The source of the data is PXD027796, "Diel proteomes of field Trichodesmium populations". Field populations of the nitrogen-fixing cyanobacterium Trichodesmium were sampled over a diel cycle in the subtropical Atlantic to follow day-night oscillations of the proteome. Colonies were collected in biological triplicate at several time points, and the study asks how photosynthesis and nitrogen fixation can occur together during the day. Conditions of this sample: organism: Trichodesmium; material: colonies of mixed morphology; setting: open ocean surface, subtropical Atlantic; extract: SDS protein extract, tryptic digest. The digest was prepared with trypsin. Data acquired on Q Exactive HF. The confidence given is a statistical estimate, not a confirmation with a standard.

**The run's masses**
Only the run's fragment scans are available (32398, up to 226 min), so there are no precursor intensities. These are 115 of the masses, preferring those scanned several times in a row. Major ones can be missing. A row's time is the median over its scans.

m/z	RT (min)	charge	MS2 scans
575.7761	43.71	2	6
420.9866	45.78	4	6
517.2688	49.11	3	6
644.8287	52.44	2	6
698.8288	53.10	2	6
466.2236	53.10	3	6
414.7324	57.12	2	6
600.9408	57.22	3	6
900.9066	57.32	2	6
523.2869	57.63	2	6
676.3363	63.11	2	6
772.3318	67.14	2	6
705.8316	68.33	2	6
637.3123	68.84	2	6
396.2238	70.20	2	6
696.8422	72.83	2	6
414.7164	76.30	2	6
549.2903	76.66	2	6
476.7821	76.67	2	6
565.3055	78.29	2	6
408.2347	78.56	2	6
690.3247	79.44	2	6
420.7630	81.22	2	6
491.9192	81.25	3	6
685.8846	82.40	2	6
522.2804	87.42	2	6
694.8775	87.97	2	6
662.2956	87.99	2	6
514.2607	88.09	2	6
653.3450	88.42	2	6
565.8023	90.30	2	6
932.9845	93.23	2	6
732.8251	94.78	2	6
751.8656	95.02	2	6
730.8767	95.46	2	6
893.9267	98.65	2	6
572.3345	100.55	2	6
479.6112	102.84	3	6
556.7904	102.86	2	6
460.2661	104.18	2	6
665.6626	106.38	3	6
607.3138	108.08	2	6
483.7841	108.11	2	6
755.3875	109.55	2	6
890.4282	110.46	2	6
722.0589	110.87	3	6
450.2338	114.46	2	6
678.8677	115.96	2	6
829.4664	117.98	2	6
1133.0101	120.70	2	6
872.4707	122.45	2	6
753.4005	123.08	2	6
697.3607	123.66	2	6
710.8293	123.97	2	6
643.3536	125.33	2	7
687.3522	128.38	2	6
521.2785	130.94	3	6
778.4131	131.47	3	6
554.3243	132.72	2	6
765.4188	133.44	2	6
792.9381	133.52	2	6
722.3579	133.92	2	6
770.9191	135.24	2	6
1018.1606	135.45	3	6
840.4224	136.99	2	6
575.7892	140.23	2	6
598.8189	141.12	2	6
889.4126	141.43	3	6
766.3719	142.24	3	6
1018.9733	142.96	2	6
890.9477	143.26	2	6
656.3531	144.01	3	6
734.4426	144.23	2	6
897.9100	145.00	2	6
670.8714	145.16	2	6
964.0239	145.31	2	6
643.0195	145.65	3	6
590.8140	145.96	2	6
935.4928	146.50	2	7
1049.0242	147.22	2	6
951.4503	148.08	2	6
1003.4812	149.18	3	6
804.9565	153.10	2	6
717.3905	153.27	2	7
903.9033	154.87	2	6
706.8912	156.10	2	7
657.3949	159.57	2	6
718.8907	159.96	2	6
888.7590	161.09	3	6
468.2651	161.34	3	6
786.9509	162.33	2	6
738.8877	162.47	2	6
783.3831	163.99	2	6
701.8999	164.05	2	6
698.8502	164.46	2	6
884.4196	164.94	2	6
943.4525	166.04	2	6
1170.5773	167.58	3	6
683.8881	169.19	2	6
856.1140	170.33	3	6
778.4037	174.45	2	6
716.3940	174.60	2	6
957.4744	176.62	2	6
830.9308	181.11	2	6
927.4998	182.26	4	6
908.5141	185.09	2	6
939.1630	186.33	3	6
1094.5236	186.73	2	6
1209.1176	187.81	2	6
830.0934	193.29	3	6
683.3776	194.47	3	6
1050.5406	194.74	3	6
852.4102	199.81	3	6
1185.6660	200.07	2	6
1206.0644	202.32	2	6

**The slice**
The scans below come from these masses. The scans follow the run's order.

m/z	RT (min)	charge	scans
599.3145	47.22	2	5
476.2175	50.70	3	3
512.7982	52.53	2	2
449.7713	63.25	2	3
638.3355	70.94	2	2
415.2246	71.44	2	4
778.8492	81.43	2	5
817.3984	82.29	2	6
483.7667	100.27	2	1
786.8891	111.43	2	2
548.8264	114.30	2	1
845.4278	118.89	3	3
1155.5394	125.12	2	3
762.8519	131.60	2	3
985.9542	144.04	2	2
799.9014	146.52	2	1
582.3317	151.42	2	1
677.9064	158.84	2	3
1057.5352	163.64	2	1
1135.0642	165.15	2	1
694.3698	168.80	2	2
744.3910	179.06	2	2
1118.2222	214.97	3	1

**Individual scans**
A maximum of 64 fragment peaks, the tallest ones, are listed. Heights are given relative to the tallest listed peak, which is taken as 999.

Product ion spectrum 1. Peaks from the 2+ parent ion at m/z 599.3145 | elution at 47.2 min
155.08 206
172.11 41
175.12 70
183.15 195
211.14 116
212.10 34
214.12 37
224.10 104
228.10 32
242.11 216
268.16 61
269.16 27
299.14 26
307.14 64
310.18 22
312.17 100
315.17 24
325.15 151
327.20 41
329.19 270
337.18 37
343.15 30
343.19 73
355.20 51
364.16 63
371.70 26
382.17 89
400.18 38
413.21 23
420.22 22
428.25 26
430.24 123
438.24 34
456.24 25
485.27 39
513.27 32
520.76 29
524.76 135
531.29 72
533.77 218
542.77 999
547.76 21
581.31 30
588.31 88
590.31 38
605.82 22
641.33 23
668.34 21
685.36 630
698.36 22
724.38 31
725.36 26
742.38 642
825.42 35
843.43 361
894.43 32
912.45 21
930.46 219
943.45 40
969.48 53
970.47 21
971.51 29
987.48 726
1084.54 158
Proposed peptides:
1. LPGSTGPGTTPGR	very strong, 99%
Peaks accounted for: 542.77: y12²⁺, 987.48: y11, 742.38: y8, 685.36: y7, 843.43: y9, 329.19: y3, 930.46: y10, 533.77: y12-H2O²⁺, 242.11: int. PGS, 155.08: int. PG, 183.15: a2, 1084.54: y12, 430.24: y4, 211.14: b2, 224.10: int. PGS-H2O, 312.17: y3-NH3, 588.31: y6, 343.19: y7²⁺, 531.29: y5, 175.12: y1, 268.16: b3, 969.48: y11-H2O, 355.20: b4, 327.20: a4, 485.27: a6, 400.18: int. PGSTG, 590.31: precursor-H2O²⁺, 337.18: b4-H2O, 825.42: y9-H2O, 212.10: int. GPG, 438.24: b5-H2O, 513.27: b6, 724.38: y8-H2O, 428.25: a5, 371.70: y8²⁺, 725.36: y8-NH3, 456.24: b5, 413.21: y4-NH3, 668.34: y7-NH3, 912.45: y10-H2O

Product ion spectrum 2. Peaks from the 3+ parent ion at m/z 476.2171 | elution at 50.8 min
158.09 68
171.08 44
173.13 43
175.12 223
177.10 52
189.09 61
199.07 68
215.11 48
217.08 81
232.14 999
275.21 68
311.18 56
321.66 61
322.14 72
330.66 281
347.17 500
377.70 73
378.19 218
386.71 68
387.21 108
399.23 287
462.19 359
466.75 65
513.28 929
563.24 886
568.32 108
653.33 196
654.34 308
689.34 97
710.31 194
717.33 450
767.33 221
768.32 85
Proposed peptides:
1. RLENM[Oxidation]GFTDDGR	very strong, 99%
Peaks accounted for: 232.14: y2, 513.28: b4, 563.24: y5, 347.17: y3, 717.33: b6, 462.19: y4, 399.23: b3, 330.66: b5²⁺, 175.12: y1, 767.33: y7, 653.33: b6-CH4SO, 710.31: y6, 689.34: a6, 217.08: int. TD, 322.14: b5-NH3²⁺, 158.09: y1-NH3, 199.07: int. TD-H2O, 189.09: int. TD-CO, 321.66: b5-H2O²⁺, 215.11: y2-NH3

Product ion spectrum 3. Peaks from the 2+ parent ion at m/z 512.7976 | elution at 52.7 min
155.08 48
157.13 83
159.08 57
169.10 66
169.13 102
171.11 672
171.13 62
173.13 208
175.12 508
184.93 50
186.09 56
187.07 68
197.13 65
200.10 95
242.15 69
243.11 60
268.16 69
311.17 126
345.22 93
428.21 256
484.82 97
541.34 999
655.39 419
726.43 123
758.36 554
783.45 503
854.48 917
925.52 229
Proposed peptides:
1. VAAGANPVAVR	very strong, 99%
Peaks accounted for: 541.34: y5, 854.48: y9, 171.11: b2, 175.12: y1, 783.45: y8, 655.39: y6, 925.52: y10, 311.17: int. NPV, 726.43: y7, 169.13: int. PV-CO, 200.10: int. AAG, 345.22: y3, 268.16: int. PVA, 242.15: b3, 197.13: int. PV, 243.11: int. GAN, 186.09: int. AN

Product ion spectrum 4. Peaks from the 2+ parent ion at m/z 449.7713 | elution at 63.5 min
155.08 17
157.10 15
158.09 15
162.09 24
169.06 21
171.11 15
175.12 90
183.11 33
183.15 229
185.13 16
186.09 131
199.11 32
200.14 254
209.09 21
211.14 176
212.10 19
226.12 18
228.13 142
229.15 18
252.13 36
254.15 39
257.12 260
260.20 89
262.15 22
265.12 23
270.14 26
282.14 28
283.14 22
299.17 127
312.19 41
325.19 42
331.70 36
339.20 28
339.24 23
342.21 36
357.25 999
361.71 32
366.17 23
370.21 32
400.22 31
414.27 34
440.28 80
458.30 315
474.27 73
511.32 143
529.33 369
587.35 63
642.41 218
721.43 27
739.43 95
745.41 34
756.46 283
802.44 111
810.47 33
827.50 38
Proposed peptides:
1. AANLATPIK	very strong, 99%
Peaks accounted for: 357.25: y3, 529.33: y5, 458.30: y4, 756.46: y7, 257.12: b3, 200.14: int. NL-CO, 183.15: int. PI-CO, 642.41: y6, 211.14: int. PI, 511.32: y5-H2O, 228.13: int. NL, 186.09: int. AN, 299.17: int. ANL, 739.43: y7-NH3, 260.20: y2, 440.28: y4-H2O, 312.19: int. TPI, 827.50: y8, 342.21: a4, 252.13: int. ATP-H2O, 810.47: y8-NH3, 199.11: int. TP, 370.21: b4, 400.22: int. NLAT, 270.14: int. ATP, 339.24: y3-H2O, 185.13: int. LA, 171.11: int. TP-CO, 158.09: int. AN-CO

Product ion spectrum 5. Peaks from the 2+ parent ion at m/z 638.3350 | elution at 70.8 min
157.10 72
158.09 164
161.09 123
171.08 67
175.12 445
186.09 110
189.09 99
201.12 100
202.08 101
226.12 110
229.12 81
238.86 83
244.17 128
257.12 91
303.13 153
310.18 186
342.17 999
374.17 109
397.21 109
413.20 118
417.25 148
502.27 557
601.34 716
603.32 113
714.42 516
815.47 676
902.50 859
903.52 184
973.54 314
Proposed peptides:
1. TSNASTIVANAAR	very strong, 99%
Peaks accounted for: 902.50: y9, 601.34: y6, 815.47: y8, 502.27: y5, 714.42: y7, 175.12: y1, 973.54: y10, 158.09: y1-NH3, 303.13: b3, 161.09: a2, 186.09: int. NA, 374.17: b4, 202.08: int. SN, 189.09: b2, 257.12: int. ANA, 171.08: b2-H2O

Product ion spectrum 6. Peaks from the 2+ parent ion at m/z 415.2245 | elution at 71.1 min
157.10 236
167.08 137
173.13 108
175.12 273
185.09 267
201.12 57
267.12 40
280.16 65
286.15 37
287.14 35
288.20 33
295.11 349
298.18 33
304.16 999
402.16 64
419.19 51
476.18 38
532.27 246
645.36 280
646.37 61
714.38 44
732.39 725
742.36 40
Proposed peptides:
1. PSILDER	very strong, 99%
Peaks accounted for: 304.16: y2, 732.39: y6, 645.36: y5, 175.12: y1, 185.09: b2, 532.27: y4, 157.10: a2, 167.08: b2-H2O, 173.13: int. SI-CO, 280.16: b3-H2O, 402.16: y3-NH3, 201.12: int. SI, 419.19: y3, 714.38: y6-H2O, 286.15: y2-H2O, 287.14: y2-NH3, 298.18: b3

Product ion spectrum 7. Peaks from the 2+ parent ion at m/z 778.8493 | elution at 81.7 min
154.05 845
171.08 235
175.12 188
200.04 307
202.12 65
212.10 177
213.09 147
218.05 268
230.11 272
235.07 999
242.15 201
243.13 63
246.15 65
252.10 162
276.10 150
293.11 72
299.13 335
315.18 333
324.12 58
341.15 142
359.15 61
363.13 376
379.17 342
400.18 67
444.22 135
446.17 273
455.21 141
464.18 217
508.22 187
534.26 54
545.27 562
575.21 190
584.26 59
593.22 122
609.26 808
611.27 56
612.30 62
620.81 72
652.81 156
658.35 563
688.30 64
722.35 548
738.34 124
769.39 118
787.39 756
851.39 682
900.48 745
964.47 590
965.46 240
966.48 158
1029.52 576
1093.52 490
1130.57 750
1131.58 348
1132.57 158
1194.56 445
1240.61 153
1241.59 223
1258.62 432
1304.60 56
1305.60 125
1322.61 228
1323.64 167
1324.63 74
Proposed peptides:
1. SM[Oxidation]QTELEITEGM[Oxidation]R	very strong, 99%
Peaks accounted for: 235.07: b2, 609.26: y5, 787.39: y7-CH4SO, 1130.57: y10-CH4SO, 900.48: y8-CH4SO, 851.39: y7, 964.47: y8, 1029.52: y9-CH4SO, 658.35: y6-CH4SO, 545.27: y5-CH4SO, 722.35: y6, 1093.52: y9, 1194.56: y10, 1258.62: y11-CH4SO, 363.13: b3, 379.17: y3, 299.13: b3-CH4SO, 315.18: y3-CH4SO, 446.17: b4-H2O, 171.08: b2-CH4SO, 464.18: b4, 575.21: b5-H2O, 175.12: y1, 508.22: y4, 652.81: y11-H2O²⁺, 341.15: int. QTE-H2O, 444.22: y4-CH4SO, 1305.60: y11-NH3, 593.22: b5, 400.18: b4-CH4SO, 688.30: b6-H2O, 359.15: int. QTE

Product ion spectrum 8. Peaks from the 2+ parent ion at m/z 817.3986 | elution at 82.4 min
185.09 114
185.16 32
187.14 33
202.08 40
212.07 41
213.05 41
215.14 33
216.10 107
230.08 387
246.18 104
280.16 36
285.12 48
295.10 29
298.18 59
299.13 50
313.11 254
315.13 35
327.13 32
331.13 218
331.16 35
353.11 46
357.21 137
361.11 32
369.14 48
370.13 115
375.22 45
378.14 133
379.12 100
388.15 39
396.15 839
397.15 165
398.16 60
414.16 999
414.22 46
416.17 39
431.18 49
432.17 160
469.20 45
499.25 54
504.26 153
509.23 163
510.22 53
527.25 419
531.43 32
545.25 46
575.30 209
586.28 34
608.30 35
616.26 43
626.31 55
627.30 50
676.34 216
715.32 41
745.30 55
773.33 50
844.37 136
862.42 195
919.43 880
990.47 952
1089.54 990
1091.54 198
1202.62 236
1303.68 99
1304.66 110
Proposed peptides: none found

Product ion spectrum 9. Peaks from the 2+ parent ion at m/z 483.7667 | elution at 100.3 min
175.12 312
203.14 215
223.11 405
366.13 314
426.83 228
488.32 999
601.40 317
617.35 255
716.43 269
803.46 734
Proposed peptides:
1. YSDILSLR	strong, 90%
Peaks accounted for: 488.32: y4, 803.46: y7, 223.11: a2, 601.40: y5, 366.13: b3, 175.12: y1, 716.43: y6

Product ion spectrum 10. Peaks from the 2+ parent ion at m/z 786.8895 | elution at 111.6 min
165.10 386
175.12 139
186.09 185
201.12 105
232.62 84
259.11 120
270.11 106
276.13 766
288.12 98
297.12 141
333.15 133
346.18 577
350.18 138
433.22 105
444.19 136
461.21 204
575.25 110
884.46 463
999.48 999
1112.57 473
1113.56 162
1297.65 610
Proposed peptides:
1. FQGQIDVPLNDNGR	very strong, 99%
Peaks accounted for: 999.48: y9, 276.13: b2, 1297.65: y12, 346.18: y3, 1112.57: b10, 884.46: y8, 461.21: b4, 186.09: int. QG, 175.12: y1, 444.19: b4-NH3, 333.15: b3, 259.11: b2-NH3, 575.25: y5, 433.22: a4

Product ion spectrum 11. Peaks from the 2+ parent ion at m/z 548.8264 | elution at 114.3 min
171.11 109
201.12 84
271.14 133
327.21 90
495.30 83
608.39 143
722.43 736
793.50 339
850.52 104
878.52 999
Proposed peptides:
1. GIRPAINVGLS	moderate, 65%
2. GIRPAINVGIS	very weak, 25%
3. GLRPAINVGIS	very weak, 10%
The sequence fits with Ile and with Leu.
Fragments explained for the first candidate: 878.52: b9, 722.43: b7, 608.39: b6, 271.14: int. NVG, 171.11: b2, 850.52: a9, 327.21: b3, 201.12: y2-H2O, 495.30: b5

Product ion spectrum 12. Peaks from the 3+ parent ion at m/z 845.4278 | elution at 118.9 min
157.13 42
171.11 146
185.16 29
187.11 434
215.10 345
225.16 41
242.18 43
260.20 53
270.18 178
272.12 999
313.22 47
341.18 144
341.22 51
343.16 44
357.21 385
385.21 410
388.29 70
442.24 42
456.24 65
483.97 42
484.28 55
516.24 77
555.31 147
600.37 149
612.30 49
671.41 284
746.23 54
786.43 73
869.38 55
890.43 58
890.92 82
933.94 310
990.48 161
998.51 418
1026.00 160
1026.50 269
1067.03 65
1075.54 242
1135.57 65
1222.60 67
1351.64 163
Proposed peptides:
1. DVGIVAISSNNIESHPDDAPDKLK	very strong, 99%
Peaks accounted for: 272.12: b3, 187.11: a2, 998.51: y9, 385.21: b4, 357.21: a4, 215.10: b2, 933.94: y17²⁺, 671.41: y6, 1026.50: y19²⁺ M+1, 1075.54: y20²⁺, 270.18: int. VGI, 1351.64: y12, 990.48: y18²⁺, 1026.00: y19²⁺, 600.37: y5, 555.31: b6, 171.11: int. GI, 341.18: int. PDK, 786.43: y7, 388.29: y3, 1222.60: y11, 1067.03: y20-NH3²⁺, 1135.57: y10, 890.43: y16²⁺, 484.28: b5, 260.20: y2, 341.22: int. GIVA, 242.18: y2-H2O

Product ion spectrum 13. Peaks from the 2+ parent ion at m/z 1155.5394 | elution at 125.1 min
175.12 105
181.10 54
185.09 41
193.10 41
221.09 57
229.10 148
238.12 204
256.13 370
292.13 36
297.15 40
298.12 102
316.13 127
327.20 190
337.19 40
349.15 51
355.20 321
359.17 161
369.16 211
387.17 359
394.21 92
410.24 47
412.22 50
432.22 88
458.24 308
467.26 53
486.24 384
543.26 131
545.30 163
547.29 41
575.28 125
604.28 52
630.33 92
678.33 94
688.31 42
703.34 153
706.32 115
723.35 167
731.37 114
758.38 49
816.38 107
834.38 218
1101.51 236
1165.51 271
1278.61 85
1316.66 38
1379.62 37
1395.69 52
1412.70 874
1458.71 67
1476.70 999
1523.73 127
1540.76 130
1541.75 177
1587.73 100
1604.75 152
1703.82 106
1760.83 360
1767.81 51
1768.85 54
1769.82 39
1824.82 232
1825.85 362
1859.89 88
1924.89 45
Proposed peptides:
1. MPSAVGYQPTLGTEM[Oxidation]GELQER	very strong, 99%
Peaks accounted for: 1476.70: y13, 1412.70: y13-CH4SO, 486.24: b5, 256.13: int. PSA, 1760.83: y16-CH4SO, 387.17: b4, 355.20: int. PSAV, 458.24: a5, 1165.51: y10, 1101.51: y10-CH4SO, 1824.82: y16, 834.38: b8, 369.16: b4-H2O, 238.12: int. PSA-H2O, 1541.75: y14-CH4SO M+1, 545.30: y4, 359.17: a4, 1604.75: y14, 229.10: b2, 543.26: b6, 1540.76: y14-CH4SO, 316.13: b3, 575.28: int. PSAVGY, 706.32: b7, 731.37: y6, 816.38: b8-H2O, 1703.82: y15-CH4SO, 175.12: y1, 298.12: b3-H2O, 1587.73: y14-NH3, 678.33: a7, 432.22: y3, 1278.61: y11, 221.09: int. GY, 1767.81: y15, 349.15: int. GYQ, 412.22: int. PSAVG, 688.31: b7-H2O, 193.10: int. GY-CO, 185.09: int. PS, 292.13: int. YQ

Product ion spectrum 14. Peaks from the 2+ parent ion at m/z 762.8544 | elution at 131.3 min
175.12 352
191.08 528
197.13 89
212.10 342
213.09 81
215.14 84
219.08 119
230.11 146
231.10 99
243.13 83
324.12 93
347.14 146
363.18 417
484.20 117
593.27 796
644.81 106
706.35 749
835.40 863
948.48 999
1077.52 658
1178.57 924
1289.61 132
Proposed peptides:
1. SMQTELEITEGMR	very strong, 99%
Peaks accounted for: 948.48: y8, 1178.57: y10, 835.40: y7, 593.27: y5, 706.35: y6, 1077.52: y9, 191.08: a2, 363.18: y3, 175.12: y1, 212.10: int. QT-H2O, 230.11: int. QT, 347.14: b3, 1289.61: y11-NH3, 219.08: b2, 644.81: y11-H2O²⁺, 231.10: int. TE, 197.13: int. IT-H2O, 215.14: int. IT, 243.13: int. EL, 213.09: int. TE-H2O

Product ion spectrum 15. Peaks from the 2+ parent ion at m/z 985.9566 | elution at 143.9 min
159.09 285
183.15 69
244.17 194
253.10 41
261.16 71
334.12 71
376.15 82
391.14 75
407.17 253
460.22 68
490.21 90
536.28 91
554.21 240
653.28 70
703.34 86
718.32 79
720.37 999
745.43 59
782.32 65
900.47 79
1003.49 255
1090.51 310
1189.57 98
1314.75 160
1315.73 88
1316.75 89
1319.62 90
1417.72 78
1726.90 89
Proposed peptides:
1. YGWM[Oxidation]VEVSPADPSFQNK	strong, 90%
Peaks accounted for: 720.37: y6, 1090.51: y10, 159.09: imm(W), 1003.49: y9, 407.17: b3, 554.21: b4, 1189.57: y11, 536.28: y4, 490.21: b4-CH4SO, 703.34: y6-NH3, 376.15: int. M[Oxidation]VE, 718.32: b6-CH4SO, 1417.72: y13, 391.14: int. GWM[Oxidation], 261.16: y2, 653.28: b5, 460.22: int. PSFQ, 782.32: b6

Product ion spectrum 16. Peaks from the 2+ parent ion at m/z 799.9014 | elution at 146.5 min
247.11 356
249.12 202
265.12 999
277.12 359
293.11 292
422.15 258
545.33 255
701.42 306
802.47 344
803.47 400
Proposed peptides:
1. EYEFEVTGVTISPK	strong, 90%
Peaks accounted for: 265.12: a2, 277.12: int. EF, 802.47: y8, 701.42: y7, 293.11: b2, 422.15: b3, 545.33: y5, 249.12: int. EF-CO

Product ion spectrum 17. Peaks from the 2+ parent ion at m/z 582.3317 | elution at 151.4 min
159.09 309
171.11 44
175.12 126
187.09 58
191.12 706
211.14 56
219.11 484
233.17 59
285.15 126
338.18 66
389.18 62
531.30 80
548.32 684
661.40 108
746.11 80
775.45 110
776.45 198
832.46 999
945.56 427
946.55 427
Proposed peptides:
1. AFIGNLPIYR	very strong, 99%
Peaks accounted for: 832.46: y7, 191.12: a2, 548.32: y4, 219.11: b2, 945.56: y8, 285.15: int. IGN, 175.12: y1, 775.45: y6, 661.40: y5, 531.30: y4-NH3, 338.18: y2, 211.14: int. LP, 171.11: int. IG

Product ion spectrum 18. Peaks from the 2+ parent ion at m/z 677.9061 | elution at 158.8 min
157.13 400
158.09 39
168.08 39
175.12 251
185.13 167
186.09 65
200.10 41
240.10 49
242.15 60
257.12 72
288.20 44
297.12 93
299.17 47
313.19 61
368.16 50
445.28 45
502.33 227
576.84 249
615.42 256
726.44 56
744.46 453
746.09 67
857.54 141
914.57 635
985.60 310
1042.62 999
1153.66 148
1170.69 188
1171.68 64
Proposed peptides:
1. ALQGAGLEITLIR	very strong, 99%
Peaks accounted for: 1042.62: y10, 914.57: y8, 744.46: y6, 157.13: a2, 985.60: y9, 615.42: y5, 175.12: y1, 576.84: y11-H2O²⁺, 502.33: y4, 185.13: b2, 1153.66: y11-NH3, 857.54: y7, 257.12: int. QGA, 186.09: int. QG, 313.19: b3, 242.15: int. LQ, 726.44: y6-H2O, 299.17: int. LQG, 288.20: y2, 158.09: y1-NH3

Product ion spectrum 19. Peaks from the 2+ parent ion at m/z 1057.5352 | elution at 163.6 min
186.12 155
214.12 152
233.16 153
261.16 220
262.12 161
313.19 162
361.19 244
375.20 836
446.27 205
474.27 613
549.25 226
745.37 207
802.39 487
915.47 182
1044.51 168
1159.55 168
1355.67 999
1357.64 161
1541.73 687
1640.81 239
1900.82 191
Proposed peptides:
1. IFNVVGEPVDELGPVGTEDK	very strong, 99%
Peaks accounted for: 1355.67: y13, 375.20: b3, 1541.73: y15, 474.27: b4, 802.39: y8, 361.19: int. FNV, 1640.81: y16, 549.25: y5, 261.16: b2, 745.37: y7, 446.27: a4, 915.47: y9, 1044.51: y10, 1159.55: y11, 313.19: int. NVV, 262.12: int. FN, 186.12: int. NV-CO, 233.16: a2, 214.12: int. NV

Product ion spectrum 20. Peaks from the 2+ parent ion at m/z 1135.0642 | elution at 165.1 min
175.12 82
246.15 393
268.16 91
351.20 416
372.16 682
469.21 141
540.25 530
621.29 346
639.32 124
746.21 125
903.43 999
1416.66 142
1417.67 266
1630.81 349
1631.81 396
Proposed peptides:
1. [Gln->pyro-Glu]-QLM[Oxidation]PAVTIGNTQIPANPYDAR	strong, 90%
Peaks accounted for: 903.43: y8, 372.16: b3, 540.25: b5, 1631.81: b16-NH3, 246.15: y2, 1630.81: y15, 621.29: y5, 1416.66: y13, 469.21: b4, 639.32: b6, 268.16: int. PAV, 175.12: y1

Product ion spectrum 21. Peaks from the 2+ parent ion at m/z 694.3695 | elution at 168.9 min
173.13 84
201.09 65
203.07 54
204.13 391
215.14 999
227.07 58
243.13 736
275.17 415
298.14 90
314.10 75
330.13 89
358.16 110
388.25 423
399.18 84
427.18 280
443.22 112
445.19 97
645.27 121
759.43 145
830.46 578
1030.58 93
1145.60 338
Proposed peptides:
1. LEDSLAEEILAGK	very strong, 99%
Peaks accounted for: 215.14: a2, 243.13: b2, 830.46: y8, 388.25: y4, 275.17: y3, 204.13: y2, 1145.60: y11, 427.18: b4-H2O, 759.43: y7, 358.16: b3, 445.19: b4, 1030.58: y10, 330.13: int. AEE, 201.09: int. AE, 203.07: int. DS

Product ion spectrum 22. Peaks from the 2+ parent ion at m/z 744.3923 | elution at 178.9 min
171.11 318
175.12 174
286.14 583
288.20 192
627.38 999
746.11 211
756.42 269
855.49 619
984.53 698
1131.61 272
Proposed peptides:
1. GLDAFEVEPLELR	very strong, 99%
Peaks accounted for: 627.38: y5, 984.53: y8, 855.49: y7, 286.14: b3, 171.11: b2, 1131.61: y9, 756.42: y6, 288.20: y2, 175.12: y1

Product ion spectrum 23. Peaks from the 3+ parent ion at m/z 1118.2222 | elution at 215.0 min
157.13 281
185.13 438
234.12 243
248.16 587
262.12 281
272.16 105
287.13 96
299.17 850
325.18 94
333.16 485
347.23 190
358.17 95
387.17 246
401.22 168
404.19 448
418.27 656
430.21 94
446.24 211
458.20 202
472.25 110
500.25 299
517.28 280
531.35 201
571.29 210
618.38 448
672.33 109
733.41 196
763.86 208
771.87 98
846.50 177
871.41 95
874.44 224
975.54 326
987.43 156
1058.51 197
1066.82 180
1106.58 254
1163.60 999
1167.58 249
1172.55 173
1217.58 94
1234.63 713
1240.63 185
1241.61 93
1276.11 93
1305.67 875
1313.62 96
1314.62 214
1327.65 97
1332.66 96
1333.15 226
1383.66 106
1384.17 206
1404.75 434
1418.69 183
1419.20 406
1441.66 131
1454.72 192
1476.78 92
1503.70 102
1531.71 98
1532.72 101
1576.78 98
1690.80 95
Proposed peptides: not identified

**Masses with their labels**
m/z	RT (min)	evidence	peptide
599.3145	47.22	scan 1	LPGSTGPGTTPGR
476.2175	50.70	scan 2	RLENM[Oxidation]GFTDDGR
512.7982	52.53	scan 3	VAAGANPVAVR
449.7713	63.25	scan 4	AANLATPIK
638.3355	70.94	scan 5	TSNASTIVANAAR
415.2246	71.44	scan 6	PSILDER
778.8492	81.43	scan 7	SM[Oxidation]QTELEITEGM[Oxidation]R
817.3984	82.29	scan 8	unknown
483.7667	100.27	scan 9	YSDILSLR
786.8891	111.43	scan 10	FQGQIDVPLNDNGR
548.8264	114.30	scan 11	GIRPAINVGLS (I or L uncertain)
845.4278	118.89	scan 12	DVGIVAISSNNIESHPDDAPDKLK
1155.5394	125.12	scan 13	MPSAVGYQPTLGTEM[Oxidation]GELQER
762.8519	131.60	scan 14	SMQTELEITEGMR
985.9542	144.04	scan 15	YGWM[Oxidation]VEVSPADPSFQNK
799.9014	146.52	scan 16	EYEFEVTGVTISPK
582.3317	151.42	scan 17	AFIGNLPIYR
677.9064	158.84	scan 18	ALQGAGLEITLIR
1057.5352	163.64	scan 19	IFNVVGEPVDELGPVGTEDK
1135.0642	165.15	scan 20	[Gln->pyro-Glu]-QLM[Oxidation]PAVTIGNTQIPANPYDAR
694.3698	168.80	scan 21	LEDSLAEEILAGK
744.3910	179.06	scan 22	GLDAFEVEPLELR
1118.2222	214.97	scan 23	unknown